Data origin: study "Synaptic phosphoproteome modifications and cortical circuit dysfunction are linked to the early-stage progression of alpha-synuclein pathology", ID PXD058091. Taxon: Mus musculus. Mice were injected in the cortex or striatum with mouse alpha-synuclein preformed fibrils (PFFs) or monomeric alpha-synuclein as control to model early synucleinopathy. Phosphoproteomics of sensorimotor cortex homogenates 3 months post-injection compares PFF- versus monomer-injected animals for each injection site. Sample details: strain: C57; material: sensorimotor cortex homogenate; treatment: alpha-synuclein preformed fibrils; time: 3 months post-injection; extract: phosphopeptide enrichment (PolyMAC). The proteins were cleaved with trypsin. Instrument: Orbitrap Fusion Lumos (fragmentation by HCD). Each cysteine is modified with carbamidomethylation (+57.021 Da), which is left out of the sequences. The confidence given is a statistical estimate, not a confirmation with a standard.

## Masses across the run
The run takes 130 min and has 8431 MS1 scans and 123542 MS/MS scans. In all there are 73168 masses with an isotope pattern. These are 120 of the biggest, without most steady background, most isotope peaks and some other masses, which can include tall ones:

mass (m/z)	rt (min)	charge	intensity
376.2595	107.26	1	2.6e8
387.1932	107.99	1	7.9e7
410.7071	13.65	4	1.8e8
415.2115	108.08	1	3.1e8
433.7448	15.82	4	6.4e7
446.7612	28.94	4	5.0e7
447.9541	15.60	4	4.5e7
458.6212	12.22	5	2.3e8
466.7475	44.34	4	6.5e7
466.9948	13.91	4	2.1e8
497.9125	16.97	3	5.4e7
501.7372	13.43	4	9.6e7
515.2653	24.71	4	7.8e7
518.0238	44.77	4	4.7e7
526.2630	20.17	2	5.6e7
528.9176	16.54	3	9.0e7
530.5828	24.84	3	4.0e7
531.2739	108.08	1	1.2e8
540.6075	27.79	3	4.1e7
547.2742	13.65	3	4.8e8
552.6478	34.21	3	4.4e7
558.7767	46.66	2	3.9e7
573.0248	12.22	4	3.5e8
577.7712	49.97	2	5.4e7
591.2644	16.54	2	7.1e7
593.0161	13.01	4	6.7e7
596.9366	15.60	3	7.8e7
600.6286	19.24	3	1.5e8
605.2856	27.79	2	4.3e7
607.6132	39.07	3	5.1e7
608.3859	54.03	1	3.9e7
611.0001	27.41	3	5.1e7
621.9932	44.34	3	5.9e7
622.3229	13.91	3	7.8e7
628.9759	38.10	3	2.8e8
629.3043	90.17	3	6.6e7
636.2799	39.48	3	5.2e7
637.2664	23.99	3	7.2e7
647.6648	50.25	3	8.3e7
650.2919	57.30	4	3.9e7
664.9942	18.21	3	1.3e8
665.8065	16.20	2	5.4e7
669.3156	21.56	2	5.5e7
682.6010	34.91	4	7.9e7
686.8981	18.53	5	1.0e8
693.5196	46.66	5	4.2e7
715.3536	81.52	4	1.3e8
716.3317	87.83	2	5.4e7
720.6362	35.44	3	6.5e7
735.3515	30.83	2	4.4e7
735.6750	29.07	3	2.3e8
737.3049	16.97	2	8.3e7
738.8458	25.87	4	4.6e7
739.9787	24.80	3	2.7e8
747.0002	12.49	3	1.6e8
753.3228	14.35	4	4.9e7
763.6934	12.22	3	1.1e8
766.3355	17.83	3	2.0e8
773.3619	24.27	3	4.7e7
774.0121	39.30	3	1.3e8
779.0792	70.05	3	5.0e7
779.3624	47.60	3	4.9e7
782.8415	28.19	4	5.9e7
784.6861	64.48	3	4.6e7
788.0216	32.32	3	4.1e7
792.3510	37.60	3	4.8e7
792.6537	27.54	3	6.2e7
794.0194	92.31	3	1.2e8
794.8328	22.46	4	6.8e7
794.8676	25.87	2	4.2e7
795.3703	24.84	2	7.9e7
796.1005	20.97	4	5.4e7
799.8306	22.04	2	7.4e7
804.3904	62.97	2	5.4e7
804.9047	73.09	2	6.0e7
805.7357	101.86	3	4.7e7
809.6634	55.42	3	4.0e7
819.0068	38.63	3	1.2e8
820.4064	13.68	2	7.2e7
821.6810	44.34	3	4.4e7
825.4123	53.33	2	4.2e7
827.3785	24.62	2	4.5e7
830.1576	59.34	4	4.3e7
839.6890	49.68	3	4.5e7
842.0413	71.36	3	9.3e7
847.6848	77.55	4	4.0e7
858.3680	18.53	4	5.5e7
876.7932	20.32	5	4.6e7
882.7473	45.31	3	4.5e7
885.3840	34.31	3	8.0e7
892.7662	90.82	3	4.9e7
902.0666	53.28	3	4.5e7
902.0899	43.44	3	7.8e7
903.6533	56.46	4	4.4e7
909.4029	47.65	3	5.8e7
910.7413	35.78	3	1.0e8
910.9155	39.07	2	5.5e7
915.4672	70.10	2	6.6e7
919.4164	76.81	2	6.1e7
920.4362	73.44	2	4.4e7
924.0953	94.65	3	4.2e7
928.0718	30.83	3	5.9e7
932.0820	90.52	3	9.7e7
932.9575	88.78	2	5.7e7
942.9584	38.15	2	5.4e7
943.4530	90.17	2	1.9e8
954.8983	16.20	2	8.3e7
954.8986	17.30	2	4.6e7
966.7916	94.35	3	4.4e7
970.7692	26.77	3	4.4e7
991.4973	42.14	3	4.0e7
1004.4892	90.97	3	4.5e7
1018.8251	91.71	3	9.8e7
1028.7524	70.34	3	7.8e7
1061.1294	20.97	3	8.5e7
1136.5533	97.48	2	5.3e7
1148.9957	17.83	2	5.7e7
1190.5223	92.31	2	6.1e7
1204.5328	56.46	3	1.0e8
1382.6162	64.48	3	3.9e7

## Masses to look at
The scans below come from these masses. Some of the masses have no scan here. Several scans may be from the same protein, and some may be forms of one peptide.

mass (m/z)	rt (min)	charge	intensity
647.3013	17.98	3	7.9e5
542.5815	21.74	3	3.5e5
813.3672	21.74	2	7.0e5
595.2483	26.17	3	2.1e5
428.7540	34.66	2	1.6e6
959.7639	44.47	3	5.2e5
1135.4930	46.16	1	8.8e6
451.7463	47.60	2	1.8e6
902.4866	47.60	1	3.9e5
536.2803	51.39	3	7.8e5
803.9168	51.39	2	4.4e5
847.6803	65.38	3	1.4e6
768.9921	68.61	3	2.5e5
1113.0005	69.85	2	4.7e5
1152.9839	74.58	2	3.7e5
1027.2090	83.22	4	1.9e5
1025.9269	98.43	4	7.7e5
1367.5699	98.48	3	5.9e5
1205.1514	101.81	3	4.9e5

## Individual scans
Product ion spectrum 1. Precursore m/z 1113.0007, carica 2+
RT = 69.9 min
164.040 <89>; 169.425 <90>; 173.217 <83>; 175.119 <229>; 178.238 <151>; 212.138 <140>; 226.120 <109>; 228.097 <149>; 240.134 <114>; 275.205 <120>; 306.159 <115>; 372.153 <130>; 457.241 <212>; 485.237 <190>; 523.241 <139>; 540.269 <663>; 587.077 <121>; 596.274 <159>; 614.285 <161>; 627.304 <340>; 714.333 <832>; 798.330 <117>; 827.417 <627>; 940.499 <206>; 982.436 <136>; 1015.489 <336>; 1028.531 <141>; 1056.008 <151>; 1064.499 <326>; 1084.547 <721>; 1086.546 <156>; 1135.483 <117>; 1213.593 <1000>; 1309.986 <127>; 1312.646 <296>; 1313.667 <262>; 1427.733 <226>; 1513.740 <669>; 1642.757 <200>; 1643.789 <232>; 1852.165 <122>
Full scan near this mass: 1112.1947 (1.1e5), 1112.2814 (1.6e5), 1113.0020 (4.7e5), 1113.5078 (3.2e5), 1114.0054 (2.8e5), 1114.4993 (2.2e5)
Rank 1: SSAGS[Phospho]LESNVEGSIISSPHMR
Certainty: 0.55
Close rivals: SS[Phospho]AGSLESNVEGSIISSPHMR 0.25; S[Phospho]SAGSLESNVEGSIISSPHMR 0.15
Positional isomers that this scan does not fully resolve.
From: IQ motif and Sec7 domain 1 (Iqsec1, E9PUA3)
Fragment annotation (best match): {"y1+": 175.119, "y2+": 306.159, "y4+": 540.269, "y5+": 627.304, "y6+": 714.333, "y7+": 827.417, "y8+": 940.499, "y10+": 1084.547, "y11+": 1213.593, "y12+": 1312.646, "y14+": 1513.740, "y15+": 1642.757, "y4-NH3+": 523.241, "b3-H2O+": 228.097, "b5-H3PO4+": 372.153, "b6-H3PO4+": 485.237, "b7-H3PO4+": 614.285}

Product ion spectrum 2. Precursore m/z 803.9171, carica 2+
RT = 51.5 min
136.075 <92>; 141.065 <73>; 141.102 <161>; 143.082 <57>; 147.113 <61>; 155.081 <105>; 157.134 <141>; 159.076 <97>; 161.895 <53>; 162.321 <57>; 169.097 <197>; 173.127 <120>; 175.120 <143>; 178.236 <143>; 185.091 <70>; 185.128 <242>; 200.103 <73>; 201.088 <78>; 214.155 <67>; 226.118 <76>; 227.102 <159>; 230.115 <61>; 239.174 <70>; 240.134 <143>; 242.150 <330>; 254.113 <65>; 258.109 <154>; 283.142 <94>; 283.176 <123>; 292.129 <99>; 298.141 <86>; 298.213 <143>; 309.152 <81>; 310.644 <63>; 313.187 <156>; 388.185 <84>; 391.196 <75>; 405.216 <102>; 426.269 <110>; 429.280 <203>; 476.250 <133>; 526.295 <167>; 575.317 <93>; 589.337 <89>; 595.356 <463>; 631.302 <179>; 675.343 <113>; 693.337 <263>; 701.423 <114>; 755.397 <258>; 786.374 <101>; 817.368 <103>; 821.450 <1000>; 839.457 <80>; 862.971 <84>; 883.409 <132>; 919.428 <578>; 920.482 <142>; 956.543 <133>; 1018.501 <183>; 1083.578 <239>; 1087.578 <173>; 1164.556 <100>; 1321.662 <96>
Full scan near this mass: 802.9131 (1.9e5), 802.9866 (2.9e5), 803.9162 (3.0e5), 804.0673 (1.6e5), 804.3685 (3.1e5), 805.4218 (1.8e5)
Rank 1: LALQYVPEPS[Phospho]PGKK
Certainty: 0.99
Close rivals: -
From: Synaptotagmin-like protein 2 (Sytl2, Q99N50)
Fragment annotation: {"y1+": 147.113, "y4+": 429.280, "y6+": 693.337, "y8+": 919.428, "y9+": 1018.501, "b2+": 185.128, "b3+": 298.213, "b4+": 426.269, "b5+": 589.337, "y6-H3PO4+": 595.356, "y8-H3PO4+": 821.450, "y10-H3PO4+": 1083.578, "y10-NH3+": 1164.556, "a2+": 157.134, "internal PG": 155.081, "internal LQ-CO": 214.155, "internal PE": 227.102, "internal LQ": 242.150, "internal PGK": 283.176, "internal QY": 292.129, "internal ALQ": 313.187, "internal QYV": 391.196, "internal LQY": 405.216, "internal ALQY": 476.250, "imm. Y": 136.075}

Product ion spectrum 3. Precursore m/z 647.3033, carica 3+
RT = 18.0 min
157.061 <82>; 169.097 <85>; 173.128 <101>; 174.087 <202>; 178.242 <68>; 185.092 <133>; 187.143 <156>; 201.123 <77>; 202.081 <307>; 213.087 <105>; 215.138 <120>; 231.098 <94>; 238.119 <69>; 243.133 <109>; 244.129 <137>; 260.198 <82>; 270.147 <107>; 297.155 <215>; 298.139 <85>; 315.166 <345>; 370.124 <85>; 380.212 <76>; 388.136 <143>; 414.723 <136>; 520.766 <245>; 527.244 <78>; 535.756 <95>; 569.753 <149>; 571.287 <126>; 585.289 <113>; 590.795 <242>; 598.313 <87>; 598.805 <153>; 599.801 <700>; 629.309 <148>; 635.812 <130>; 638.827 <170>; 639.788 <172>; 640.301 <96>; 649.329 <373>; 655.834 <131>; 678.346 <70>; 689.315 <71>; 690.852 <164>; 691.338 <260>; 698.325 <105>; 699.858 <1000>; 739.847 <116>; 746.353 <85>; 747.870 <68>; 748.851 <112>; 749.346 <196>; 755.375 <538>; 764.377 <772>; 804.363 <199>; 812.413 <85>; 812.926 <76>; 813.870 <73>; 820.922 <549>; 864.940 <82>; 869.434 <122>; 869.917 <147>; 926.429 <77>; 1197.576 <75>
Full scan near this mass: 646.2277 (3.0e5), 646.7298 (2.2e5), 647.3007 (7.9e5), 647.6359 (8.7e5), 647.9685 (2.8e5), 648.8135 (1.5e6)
Rank 1: NSLETVGTPDS[Phospho]GRGRGEK
Certainty: 0.99
Close rivals: -
From: Isoform 4 of Synaptotagmin-7 (Syt7, Q9R0N7-4) (or a close relative)
Fragment annotation: {"y7++": 380.212, "y8+": 926.429, "y10++": 569.753, "y13++": 698.325, "y14++": 748.851, "y16++": 869.917, "b2+": 202.081, "b3+": 315.166, "b15++": 804.363, "y8-H3PO4++": 414.723, "y10-H3PO4++": 520.766, "y11-H3PO4++": 571.287, "y12-H3PO4++": 599.801, "y12-H2O++": 639.788, "y13-H3PO4++": 649.329, "y13-H2O++": 689.315, "y14-H3PO4++": 699.858, "y14-H2O++": 739.847, "y15-H3PO4++": 764.377, "y16-H3PO4++": 820.922, "b3-H2O+": 297.155, "b3-NH3+": 298.139, "b5-H2O+": 527.244, "b15-H3PO4++": 755.375, "a2+": 174.087, "internal SL-CO": 173.128, "internal PD-CO": 185.092, "internal SL": 201.123, "internal PD": 213.087, "internal LE-CO": 215.138, "internal ET": 231.098, "internal LE": 243.133, "y14++ isotope": 749.346}

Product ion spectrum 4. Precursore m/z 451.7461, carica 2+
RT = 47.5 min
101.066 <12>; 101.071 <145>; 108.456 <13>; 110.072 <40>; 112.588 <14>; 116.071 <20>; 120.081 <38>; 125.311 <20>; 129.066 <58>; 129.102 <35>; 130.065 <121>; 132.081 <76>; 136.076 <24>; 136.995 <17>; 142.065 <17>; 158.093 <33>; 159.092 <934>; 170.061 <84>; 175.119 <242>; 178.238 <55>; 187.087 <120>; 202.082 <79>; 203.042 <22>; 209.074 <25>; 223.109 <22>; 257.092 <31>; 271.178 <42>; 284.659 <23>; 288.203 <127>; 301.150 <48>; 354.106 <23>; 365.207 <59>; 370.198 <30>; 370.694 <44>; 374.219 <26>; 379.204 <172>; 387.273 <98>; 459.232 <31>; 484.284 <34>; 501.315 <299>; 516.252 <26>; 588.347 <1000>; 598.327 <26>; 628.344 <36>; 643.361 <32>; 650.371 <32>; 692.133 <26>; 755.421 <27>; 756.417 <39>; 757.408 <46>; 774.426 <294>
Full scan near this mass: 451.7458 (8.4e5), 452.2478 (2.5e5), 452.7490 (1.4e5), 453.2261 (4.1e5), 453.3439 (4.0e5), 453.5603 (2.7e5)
Rank 1: GAWSNVLR
Certainty: 0.95
Close rivals: -
From: ADP/ATP translocase 1 (Slc25a4, P48962) (or a close relative)
Fragment annotation: {"y1+": 175.119, "y2+": 288.203, "y3+": 387.273, "y4+": 501.315, "y5+": 588.347, "y6+": 774.426, "b2+": 129.066, "y1-NH3+": 158.093, "y2-NH3+": 271.178, "y4-NH3+": 484.284, "y6-H2O+": 756.417, "y6-NH3++": 379.204, "a2+": 101.071, "internal SN": 202.082, "internal SNV": 301.150, "imm. W": 159.092}

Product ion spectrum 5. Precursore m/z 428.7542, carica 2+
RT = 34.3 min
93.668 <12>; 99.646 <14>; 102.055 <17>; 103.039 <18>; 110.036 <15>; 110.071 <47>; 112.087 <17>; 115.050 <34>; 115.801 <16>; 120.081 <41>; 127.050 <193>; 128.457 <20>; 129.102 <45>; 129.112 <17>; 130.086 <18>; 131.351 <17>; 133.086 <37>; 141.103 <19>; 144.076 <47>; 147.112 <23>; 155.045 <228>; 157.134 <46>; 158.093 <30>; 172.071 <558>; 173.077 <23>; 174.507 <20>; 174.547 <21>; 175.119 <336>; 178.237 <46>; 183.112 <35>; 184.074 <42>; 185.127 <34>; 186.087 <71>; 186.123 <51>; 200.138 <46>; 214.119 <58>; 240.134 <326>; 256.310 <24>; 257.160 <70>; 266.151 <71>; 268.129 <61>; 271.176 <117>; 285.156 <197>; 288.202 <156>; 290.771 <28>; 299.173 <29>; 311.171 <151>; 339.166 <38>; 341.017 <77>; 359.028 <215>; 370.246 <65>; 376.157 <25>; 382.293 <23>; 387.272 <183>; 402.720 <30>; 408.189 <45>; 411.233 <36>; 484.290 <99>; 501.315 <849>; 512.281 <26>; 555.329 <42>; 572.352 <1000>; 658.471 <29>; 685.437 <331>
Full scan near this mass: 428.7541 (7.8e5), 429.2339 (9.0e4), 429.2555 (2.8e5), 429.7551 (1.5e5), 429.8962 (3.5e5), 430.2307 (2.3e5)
Rank 1: GNLANVIR
Certainty: 0.99
Close rivals: -
From: ADP/ATP translocase 1 (Slc25a4, P48962) (or a close relative)
Fragment annotation: {"y1+": 175.119, "y2+": 288.202, "y3+": 387.272, "y4+": 501.315, "y5+": 572.352, "y6+": 685.437, "b2+": 172.071, "b3+": 285.156, "y1-NH3+": 158.093, "y2-NH3+": 271.176, "y3-NH3+": 370.246, "y4-NH3+": 484.290, "y5-NH3+": 555.329, "b2-NH3+": 155.045, "b3-NH3+": 268.129, "b4-NH3+": 339.166, "a2+": 144.076, "a3+": 257.160, "internal LA-CO": 157.134, "internal LA": 185.127, "internal AN": 186.087, "internal NV-CO": 186.123, "internal NV": 214.119, "internal NLA": 299.173, "imm. R-NH3": 112.087, "imm. R": 129.112, "b2+ isotope": 173.077}

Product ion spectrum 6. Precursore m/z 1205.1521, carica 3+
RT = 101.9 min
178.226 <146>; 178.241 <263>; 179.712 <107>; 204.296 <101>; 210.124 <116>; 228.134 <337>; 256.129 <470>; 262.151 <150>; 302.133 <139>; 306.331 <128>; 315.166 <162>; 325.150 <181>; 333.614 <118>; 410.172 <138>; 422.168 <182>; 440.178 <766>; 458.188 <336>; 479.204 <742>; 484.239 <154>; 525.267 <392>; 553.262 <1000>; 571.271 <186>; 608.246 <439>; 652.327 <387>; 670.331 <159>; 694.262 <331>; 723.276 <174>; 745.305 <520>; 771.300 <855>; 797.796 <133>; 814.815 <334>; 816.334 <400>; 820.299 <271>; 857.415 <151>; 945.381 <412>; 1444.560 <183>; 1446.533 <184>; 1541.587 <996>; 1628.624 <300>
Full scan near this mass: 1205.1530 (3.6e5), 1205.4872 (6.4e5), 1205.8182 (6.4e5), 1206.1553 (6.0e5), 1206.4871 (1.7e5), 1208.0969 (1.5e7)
Rank 1: SS[Phospho]VSDLVNSLTSEMLMLSPGS[Phospho]EEDEAHEGCSR
Certainty: 0.20
Close rivals: SSVS[Phospho]DLVNSLTSEMLMLSPGS[Phospho]EEDEAHEGCSR 0.15; SSVSDLVNS[Phospho]LTSEMLMLSPGS[Phospho]EEDEAHEGCSR 0.15; S[Phospho]SVSDLVNSLTSEMLMLSPGS[Phospho]EEDEAHEGCSR 0.15
Positional isomers that this scan does not fully resolve.
From: Isoform 4 of Synaptotagmin-7 (Syt7, Q9R0N7-4) (or a close relative), if the peptide is right
Fragment annotation (best match): {"y2+": 262.151, "y4+": 479.204, "y5+": 608.246, "y6+": 745.305, "y7+": 816.334, "y8+": 945.381, "y12-H3PO4++": 694.262, "y14-H3PO4+": 1541.587, "y14-H3PO4++": 771.300, "y15-H3PO4+": 1628.624, "y15-H3PO4++": 814.815, "b3-H3PO4+": 256.129, "b5-H3PO4+": 458.188, "b6-H3PO4+": 571.271, "internal VSD": 302.133, "internal NSL": 315.166}

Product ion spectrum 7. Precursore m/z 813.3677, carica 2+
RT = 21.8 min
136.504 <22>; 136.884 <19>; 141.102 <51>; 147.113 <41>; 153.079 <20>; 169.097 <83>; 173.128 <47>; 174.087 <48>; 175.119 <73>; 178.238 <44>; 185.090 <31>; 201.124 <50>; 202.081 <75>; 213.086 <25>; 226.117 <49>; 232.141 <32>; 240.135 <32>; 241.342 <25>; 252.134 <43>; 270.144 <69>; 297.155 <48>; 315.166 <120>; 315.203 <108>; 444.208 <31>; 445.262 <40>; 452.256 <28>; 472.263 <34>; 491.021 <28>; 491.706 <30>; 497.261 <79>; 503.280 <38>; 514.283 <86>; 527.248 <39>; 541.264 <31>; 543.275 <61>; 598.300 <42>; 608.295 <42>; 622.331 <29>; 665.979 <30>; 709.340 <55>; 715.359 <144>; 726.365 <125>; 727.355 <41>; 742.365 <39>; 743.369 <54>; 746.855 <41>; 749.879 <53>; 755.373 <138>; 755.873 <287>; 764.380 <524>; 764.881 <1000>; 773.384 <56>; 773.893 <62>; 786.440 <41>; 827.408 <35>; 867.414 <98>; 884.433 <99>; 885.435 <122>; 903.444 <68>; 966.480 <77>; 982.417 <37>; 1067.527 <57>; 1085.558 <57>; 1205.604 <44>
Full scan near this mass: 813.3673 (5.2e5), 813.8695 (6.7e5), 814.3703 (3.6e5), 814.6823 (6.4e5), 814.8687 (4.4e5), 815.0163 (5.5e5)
Rank 1: NSLETVGTPDS[Phospho]GRGR
Certainty: 0.85
Close rivals: NSLETVGT[Phospho]PDSGRGR 0.10
Positional isomers that this scan does not fully resolve.
From: Isoform 4 of Synaptotagmin-7 (Syt7, Q9R0N7-4) (or a close relative)
Fragment annotation (best match): {"y1+": 175.119, "y2+": 232.141, "y4+": 445.262, "y9+": 982.417, "y9++": 491.706, "b2+": 202.081, "b3+": 315.166, "b4+": 444.208, "y5-H3PO4+": 514.283, "y7-H3PO4+": 726.365, "y8-H3PO4+": 827.408, "y9-H3PO4+": 884.433, "b3-H2O+": 297.155, "b5-H2O+": 527.248, "a2+": 174.087, "parent-H3PO4++": 764.380}

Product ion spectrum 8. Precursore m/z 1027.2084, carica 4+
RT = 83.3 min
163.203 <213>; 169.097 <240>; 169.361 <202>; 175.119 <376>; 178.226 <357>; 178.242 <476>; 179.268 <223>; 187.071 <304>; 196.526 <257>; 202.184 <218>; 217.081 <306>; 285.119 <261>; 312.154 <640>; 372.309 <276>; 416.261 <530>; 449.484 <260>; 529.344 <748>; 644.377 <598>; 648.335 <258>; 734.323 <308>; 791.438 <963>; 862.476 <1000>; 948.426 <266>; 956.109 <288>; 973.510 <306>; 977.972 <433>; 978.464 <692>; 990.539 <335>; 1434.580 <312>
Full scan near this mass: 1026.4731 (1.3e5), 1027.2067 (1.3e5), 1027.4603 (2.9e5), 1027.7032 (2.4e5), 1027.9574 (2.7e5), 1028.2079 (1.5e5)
Rank 1: DTLMTS[Phospho]KEDIRDNVIHYDDEGGGEEDTQAFDIGALR
Certainty: 0.35
Close rivals: DTLMT[Phospho]SKEDIRDNVIHYDDEGGGEEDTQAFDIGALR 0.15
Positional isomers that this scan does not fully resolve.
From: Cadherin-12 (Cdh12, Q5RJH3), if the peptide is right
Fragment annotation (best match): {"y1+": 175.119, "y4+": 416.261, "y5+": 529.344, "y6+": 644.377, "y7+": 791.438, "y8+": 862.476, "y9+": 990.539, "b2+": 217.081, "y9-NH3+": 973.510, "b3-H2O+": 312.154, "b12-H2O++": 734.323, "internal EG": 187.071}

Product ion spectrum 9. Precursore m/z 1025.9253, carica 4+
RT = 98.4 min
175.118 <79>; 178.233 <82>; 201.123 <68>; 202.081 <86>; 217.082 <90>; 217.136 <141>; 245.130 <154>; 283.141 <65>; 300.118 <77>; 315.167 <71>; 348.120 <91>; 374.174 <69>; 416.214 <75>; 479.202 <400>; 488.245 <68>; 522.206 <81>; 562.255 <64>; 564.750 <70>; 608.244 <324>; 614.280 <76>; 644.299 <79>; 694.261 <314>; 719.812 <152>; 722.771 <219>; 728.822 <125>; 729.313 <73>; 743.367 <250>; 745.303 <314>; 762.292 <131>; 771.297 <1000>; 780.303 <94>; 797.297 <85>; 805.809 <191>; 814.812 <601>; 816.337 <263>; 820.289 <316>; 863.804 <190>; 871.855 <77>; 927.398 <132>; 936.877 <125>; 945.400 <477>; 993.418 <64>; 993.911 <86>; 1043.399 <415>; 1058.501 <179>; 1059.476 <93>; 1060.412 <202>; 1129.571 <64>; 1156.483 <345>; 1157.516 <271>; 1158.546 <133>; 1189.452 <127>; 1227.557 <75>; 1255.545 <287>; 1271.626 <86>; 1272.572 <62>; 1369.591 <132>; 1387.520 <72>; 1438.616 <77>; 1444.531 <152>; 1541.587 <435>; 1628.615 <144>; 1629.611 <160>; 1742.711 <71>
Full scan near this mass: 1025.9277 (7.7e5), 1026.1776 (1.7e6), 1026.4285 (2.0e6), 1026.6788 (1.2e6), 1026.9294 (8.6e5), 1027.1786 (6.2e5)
Rank 1: TETRSS[Phospho]VSDLVNSLTSEMLMLSPGS[Phospho]EEDEAHEGCSR
Certainty: 0.45
Close rivals: TETRS[Phospho]SVSDLVNSLTSEMLMLSPGS[Phospho]EEDEAHEGCSR 0.40; TETRSSVS[Phospho]DLVNSLTSEMLMLSPGS[Phospho]EEDEAHEGCSR 0.05
Positional isomers that this scan does not fully resolve.
From: Isoform 4 of Synaptotagmin-7 (Syt7, Q9R0N7-4) (or a close relative)
Fragment annotation (best match): {"y1+": 175.118, "y4+": 479.202, "y5+": 608.244, "y6+": 745.303, "y7+": 816.337, "y9+": 1060.412, "y10+": 1189.452, "y14++": 820.289, "y15++": 863.804, "b4+": 488.245, "b9+": 1043.399, "b9++": 522.206, "b10+": 1156.483, "b11+": 1255.545, "b12+": 1369.591, "b13++": 728.822, "y12-H3PO4+": 1387.520, "y12-H3PO4++": 694.261, "y13-H3PO4+": 1444.531, "y13-H3PO4++": 722.771, "y14-H3PO4+": 1541.587, "y14-H3PO4++": 771.297, "y15-H3PO4+": 1628.615, "y15-H3PO4++": 814.812, "y17-H3PO4++": 936.877, "y18-H3PO4++": 993.418, "b6-H3PO4+": 644.299, "b7-H3PO4+": 743.367, "b10-H3PO4+": 1058.501, "b12-H3PO4+": 1271.626, "b13-H2O+": 1438.616, "b13-H2O++": 719.812, "a11+": 1227.557, "internal SL": 201.123, "internal NS": 202.081, "internal SE": 217.082, "internal ML-CO": 217.136, "internal ML": 245.130, "internal NSL": 315.167, "internal SEM": 348.120, "internal EML": 374.174, "internal NSLT": 416.214, "y18-H3PO4++ isotope": 993.911, "y15-H3PO4+ isotope": 1629.611}

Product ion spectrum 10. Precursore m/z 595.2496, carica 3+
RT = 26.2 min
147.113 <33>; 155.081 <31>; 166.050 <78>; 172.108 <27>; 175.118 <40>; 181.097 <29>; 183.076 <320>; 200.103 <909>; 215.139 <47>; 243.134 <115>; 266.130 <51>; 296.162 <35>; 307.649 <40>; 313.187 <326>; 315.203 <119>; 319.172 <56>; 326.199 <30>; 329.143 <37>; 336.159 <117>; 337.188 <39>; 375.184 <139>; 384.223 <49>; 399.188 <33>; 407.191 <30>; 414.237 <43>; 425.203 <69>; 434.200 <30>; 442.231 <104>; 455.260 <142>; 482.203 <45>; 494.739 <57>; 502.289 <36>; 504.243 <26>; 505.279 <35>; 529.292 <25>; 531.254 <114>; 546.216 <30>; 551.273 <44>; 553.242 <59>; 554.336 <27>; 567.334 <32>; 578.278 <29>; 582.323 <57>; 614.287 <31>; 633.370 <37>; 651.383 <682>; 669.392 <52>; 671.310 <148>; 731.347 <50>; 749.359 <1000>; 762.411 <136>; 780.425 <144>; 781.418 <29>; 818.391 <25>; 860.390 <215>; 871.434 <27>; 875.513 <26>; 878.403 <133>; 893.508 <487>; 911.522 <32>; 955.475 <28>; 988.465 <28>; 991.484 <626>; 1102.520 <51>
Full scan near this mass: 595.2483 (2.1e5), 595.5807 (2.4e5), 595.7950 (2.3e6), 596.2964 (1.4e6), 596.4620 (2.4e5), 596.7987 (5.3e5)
Rank 1: YKNS[Phospho]LETVGT[Phospho]PDSGR
Certainty: 0.55
Close rivals: YKNSLET[Phospho]VGT[Phospho]PDSGR 0.35
Positional isomers that this scan does not fully resolve.
From: Isoform 4 of Synaptotagmin-7 (Syt7, Q9R0N7-4) (or a close relative)
Fragment annotation (best match): {"y1+": 175.118, "y3+": 319.172, "y4+": 434.200, "y5+": 531.254, "y5++": 266.130, "y6-H3PO4+": 614.287, "y6-H3PO4++": 307.649, "y7-H3PO4+": 671.310, "y7-H3PO4++": 336.159, "y9-H3PO4+": 871.434}

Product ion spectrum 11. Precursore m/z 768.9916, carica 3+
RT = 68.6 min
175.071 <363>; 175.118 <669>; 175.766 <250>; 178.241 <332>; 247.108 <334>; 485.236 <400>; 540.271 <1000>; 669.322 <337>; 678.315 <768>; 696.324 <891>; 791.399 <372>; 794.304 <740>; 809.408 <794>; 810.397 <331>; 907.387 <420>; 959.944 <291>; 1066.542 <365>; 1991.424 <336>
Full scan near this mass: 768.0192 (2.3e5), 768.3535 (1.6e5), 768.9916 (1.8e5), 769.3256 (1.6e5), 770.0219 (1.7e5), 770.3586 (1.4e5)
Rank 1: SSAGS[Phospho]LESNVEGSIISS[Phospho]PHMR
Certainty: 0.65
Close rivals: SSAGSLES[Phospho]NVEGSIISS[Phospho]PHMR 0.15
Positional isomers that this scan does not fully resolve.
From: IQ motif and Sec7 domain 1 (Iqsec1, E9PUA3), if the peptide is right
Fragment annotation (best match): {"y1+": 175.118, "y4+": 540.271, "y6+": 794.304, "y7+": 907.387, "b2+": 175.071, "y6-H3PO4+": 696.324, "y7-H3PO4+": 809.408, "y10-H3PO4+": 1066.542, "b6-H3PO4+": 485.236}

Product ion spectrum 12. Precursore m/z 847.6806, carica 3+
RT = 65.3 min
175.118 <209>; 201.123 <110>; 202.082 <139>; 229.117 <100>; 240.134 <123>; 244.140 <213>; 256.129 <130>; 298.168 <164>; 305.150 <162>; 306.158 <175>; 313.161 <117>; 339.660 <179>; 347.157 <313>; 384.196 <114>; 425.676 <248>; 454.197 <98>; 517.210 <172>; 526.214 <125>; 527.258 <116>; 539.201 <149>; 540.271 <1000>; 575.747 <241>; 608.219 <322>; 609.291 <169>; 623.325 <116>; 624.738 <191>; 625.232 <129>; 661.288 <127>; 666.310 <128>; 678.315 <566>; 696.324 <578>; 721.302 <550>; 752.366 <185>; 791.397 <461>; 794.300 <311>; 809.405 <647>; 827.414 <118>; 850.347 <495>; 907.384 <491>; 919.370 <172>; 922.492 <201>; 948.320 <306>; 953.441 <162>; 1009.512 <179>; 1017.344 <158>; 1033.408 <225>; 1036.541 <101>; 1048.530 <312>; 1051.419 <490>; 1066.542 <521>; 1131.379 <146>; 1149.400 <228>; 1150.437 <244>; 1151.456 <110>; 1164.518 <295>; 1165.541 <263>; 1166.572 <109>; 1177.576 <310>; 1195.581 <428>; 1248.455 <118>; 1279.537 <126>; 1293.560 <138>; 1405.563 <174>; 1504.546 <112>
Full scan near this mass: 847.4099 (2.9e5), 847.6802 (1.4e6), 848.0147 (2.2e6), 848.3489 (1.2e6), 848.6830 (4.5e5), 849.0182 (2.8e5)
Rank 1: RSS[Phospho]AGS[Phospho]LESNVEGSIISS[Phospho]PHMR
Certainty: 0.75
Close rivals: RS[Phospho]SAGS[Phospho]LESNVEGSIISS[Phospho]PHMR 0.20
Positional isomers that this scan does not fully resolve.
From: IQ motif and Sec7 domain 1 (Iqsec1, E9PUA3)
Fragment annotation (best match): {"y1+": 175.118, "y2+": 306.158, "y4+": 540.271, "y6+": 794.300, "y7+": 907.384, "y7++": 454.197, "y10+": 1164.518, "y11+": 1293.560, "b2+": 244.140, "b5+": 539.201, "b8+": 948.320, "b10+": 1149.400, "b11+": 1248.455, "b11++": 624.738, "y5-H3PO4+": 609.291, "y5-H3PO4++": 305.150, "y6-H3PO4+": 696.324, "y7-H3PO4+": 809.405, "y8-H3PO4+": 922.492, "y9-H3PO4+": 1009.512, "y10-H3PO4+": 1066.542, "y11-H3PO4+": 1195.581, "b3-H3PO4+": 313.161, "b4-H3PO4+": 384.196, "b6-H3PO4+": 608.219, "b7-H3PO4+": 721.302, "b8-H3PO4+": 850.347, "b8-H3PO4++": 425.676, "b9-H2O+": 1017.344, "b10-H3PO4+": 1051.419, "b10-H2O+": 1131.379, "b10-H3PO4++": 526.214, "b11-H3PO4++": 575.747, "b12-H3PO4+": 1279.537, "b14-NH3+": 1504.546, "internal SI": 201.123, "internal SN": 202.082, "internal VE": 229.117}

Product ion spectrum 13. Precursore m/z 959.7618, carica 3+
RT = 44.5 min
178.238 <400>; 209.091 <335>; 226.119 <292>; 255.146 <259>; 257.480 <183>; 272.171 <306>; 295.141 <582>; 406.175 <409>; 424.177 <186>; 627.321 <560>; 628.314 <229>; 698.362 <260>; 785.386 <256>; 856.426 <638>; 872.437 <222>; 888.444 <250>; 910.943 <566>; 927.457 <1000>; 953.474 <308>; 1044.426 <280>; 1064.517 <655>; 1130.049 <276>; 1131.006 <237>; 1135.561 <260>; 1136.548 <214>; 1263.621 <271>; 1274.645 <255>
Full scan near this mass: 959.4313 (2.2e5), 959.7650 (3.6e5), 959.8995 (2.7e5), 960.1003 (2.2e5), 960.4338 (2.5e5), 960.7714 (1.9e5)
Rank 1: QPS[Phospho]QPTTSQS[Phospho]LGQLQAHAASAPGSNPR at M+1
Certainty: 0.30
Close rivals: QPSQPT[Phospho]TSQS[Phospho]LGQLQAHAASAPGSNPR at M+1 0.15; QPSQPTTS[Phospho]QS[Phospho]LGQLQAHAASAPGSNPR at M+1 0.15; QPSQPTT[Phospho]SQS[Phospho]LGQLQAHAASAPGSNPR at M+1 0.10
Positional isomers that this scan does not fully resolve.
From: Isoform 4 of Synaptotagmin-7 (Syt7, Q9R0N7-4) (or a close relative), if the peptide is right
Fragment annotation (best match): {"y2+": 272.171, "y6+": 627.321, "y7+": 698.362, "y8+": 785.386, "y9+": 856.426, "y10+": 927.457, "y11+": 1064.517, "y12+": 1135.561, "y13+": 1263.621, "y22++": 1130.049, "b2+": 226.119, "y2-NH3+": 255.146, "y18-H3PO4++": 872.437, "b2-NH3+": 209.091, "b3-H3PO4+": 295.141}

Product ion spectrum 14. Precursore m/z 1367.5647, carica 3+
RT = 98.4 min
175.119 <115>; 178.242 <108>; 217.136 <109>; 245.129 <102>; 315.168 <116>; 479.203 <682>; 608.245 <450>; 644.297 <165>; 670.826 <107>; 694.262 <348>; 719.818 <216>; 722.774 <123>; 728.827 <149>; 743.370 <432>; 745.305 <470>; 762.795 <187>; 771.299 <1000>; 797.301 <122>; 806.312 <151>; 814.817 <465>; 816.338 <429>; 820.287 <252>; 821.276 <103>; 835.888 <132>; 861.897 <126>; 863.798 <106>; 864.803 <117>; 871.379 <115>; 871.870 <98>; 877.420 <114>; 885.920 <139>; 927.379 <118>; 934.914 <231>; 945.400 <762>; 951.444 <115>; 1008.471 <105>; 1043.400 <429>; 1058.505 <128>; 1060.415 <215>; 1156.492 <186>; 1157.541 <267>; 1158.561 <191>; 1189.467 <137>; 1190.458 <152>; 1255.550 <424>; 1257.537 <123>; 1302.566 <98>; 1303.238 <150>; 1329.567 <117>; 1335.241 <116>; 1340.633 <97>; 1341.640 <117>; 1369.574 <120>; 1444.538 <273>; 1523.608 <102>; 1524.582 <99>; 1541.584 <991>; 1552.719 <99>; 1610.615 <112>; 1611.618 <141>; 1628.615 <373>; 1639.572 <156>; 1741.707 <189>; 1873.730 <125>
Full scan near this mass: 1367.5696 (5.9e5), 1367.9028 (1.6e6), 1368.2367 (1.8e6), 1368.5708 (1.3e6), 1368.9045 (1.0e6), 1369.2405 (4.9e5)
Rank 1: TETRSS[Phospho]VSDLVNSLTSEMLMLSPGS[Phospho]EEDEAHEGCSR
Certainty: 0.40
Close rivals: TETRS[Phospho]SVSDLVNSLTSEMLMLSPGS[Phospho]EEDEAHEGCSR 0.30; TET[Phospho]RSSVSDLVNSLTSEMLMLSPGS[Phospho]EEDEAHEGCSR 0.15; T[Phospho]ETRSSVSDLVNSLTSEMLMLSPGS[Phospho]EEDEAHEGCSR 0.10
Positional isomers that this scan does not fully resolve.
From: Isoform 4 of Synaptotagmin-7 (Syt7, Q9R0N7-4) (or a close relative)
Fragment annotation (best match): {"y1+": 175.119, "y4+": 479.203, "y5+": 608.245, "y6+": 745.305, "y7+": 816.338, "y8+": 945.400, "y9+": 1060.415, "y10+": 1189.467, "y14+": 1639.572, "y14++": 820.287, "y15++": 863.798, "b9+": 1043.400, "b10+": 1156.492, "b11+": 1255.550, "b12+": 1369.574, "b13++": 728.827, "b15++": 835.888, "y2-NH3+": 245.129, "y8-H2O+": 927.379, "y12-H3PO4++": 694.262, "y13-H3PO4+": 1444.538, "y13-H3PO4++": 722.774, "y14-H3PO4+": 1541.584, "y14-H3PO4++": 771.299, "y15-H3PO4+": 1628.615, "y15-H3PO4++": 814.817, "y16-H3PO4+": 1741.707, "b6-H3PO4+": 644.297, "b7-H3PO4+": 743.370, "b10-H3PO4+": 1058.505, "b13-H2O++": 719.818, "b14-NH3+": 1552.719, "b17-H2O++": 934.914, "internal NSL": 315.168}

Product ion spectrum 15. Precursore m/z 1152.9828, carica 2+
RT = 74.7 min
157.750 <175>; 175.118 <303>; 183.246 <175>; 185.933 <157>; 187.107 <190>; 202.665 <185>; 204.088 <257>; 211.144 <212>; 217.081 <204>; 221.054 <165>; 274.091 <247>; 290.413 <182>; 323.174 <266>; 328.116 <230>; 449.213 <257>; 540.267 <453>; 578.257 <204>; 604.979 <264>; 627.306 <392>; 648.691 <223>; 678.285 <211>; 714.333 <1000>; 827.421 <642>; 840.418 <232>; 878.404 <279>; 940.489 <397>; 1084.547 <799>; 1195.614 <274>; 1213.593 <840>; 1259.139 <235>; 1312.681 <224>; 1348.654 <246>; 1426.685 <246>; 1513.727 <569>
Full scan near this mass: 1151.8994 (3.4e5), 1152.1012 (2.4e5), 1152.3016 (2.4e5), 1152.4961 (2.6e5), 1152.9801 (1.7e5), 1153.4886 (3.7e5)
Rank 1: SS[Phospho]AGS[Phospho]LESNVEGSIISSPHMR
Certainty: 0.45
Close rivals: S[Phospho]S[Phospho]AGSLESNVEGSIISSPHMR 0.25; S[Phospho]SAGS[Phospho]LESNVEGSIISSPHMR 0.25
Positional isomers that this scan does not fully resolve.
From: IQ motif and Sec7 domain 1 (Iqsec1, E9PUA3)
Fragment annotation (best match): {"y1+": 175.118, "y4+": 540.267, "y5+": 627.306, "y6+": 714.333, "y7+": 827.421, "y8+": 940.489, "y10+": 1084.547, "y11+": 1213.593, "y12+": 1312.681, "y13+": 1426.685, "y14+": 1513.727, "internal ES": 217.081}

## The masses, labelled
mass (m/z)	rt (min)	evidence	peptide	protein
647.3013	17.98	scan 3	NSLETVGTPDS[Phospho]GRGRGEK	Syt7 (or a close relative)
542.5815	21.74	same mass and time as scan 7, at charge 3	NSLETVGTPDS[Phospho]GRGR (site uncertain)	Syt7 (or a close relative)
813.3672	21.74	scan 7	NSLETVGTPDS[Phospho]GRGR (site uncertain)	Syt7 (or a close relative)
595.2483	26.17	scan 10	YKNS[Phospho]LETVGT[Phospho]PDSGR (site uncertain)	Syt7 (or a close relative)
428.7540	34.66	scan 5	GNLANVIR	Slc25a4 (or a close relative)
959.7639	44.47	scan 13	QPS[Phospho]QPTTSQS[Phospho]LGQLQAHAASAPGSNPR at M+1 (only a guess)	Syt7 (or a close relative), if the peptide is right
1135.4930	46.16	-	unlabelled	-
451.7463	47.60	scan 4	GAWSNVLR	Slc25a4 (or a close relative)
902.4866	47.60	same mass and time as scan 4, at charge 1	GAWSNVLR	Slc25a4 (or a close relative)
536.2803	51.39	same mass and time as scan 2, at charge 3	LALQYVPEPS[Phospho]PGKK	Sytl2
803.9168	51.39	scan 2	LALQYVPEPS[Phospho]PGKK	Sytl2
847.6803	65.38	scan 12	RSS[Phospho]AGS[Phospho]LESNVEGSIISS[Phospho]PHMR (site uncertain)	Iqsec1
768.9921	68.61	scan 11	SSAGS[Phospho]LESNVEGSIISS[Phospho]PHMR (uncertain)	Iqsec1, if the peptide is right
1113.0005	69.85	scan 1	SSAGS[Phospho]LESNVEGSIISSPHMR (site uncertain)	Iqsec1
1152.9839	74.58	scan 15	SS[Phospho]AGS[Phospho]LESNVEGSIISSPHMR (site uncertain)	Iqsec1
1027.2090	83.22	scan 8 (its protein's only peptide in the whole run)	DTLMTS[Phospho]KEDIRDNVIHYDDEGGGEEDTQAFDIGALR (only a guess)	Cdh12, if the peptide is right (rests on one peptide)
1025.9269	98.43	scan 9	TETRSS[Phospho]VSDLVNSLTSEMLMLSPGS[Phospho]EEDEAHEGCSR (site uncertain)	Syt7 (or a close relative)
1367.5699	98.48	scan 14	TETRSS[Phospho]VSDLVNSLTSEMLMLSPGS[Phospho]EEDEAHEGCSR (site uncertain)	Syt7 (or a close relative)
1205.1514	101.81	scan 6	SS[Phospho]VSDLVNSLTSEMLMLSPGS[Phospho]EEDEAHEGCSR (only a guess)	Syt7 (or a close relative), if the peptide is right

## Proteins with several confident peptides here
- Scans 1, 12 and 15: 2 peptides of IQ motif and Sec7 domain 1 (Iqsec1, E9PUA3). These scans cover residues 922-943 of its 1099 residues. Scan 11 may belong here too.
- Scans 3, 7, 9, 10 and 14: 4 peptides of Isoform 4 of Synaptotagmin-7 (Syt7, Q9R0N7-4). These scans cover residues 49-68 and 262-297 of its 567 residues. Each could also come from a close relative. Scans 6 and 13 may belong here too.
- Scans 4 and 5: 2 peptides of ADP/ATP translocase 1 (Slc25a4, P48962). These scans cover residues 73-80 and 273-280 of its 298 residues. Each could also come from a close relative.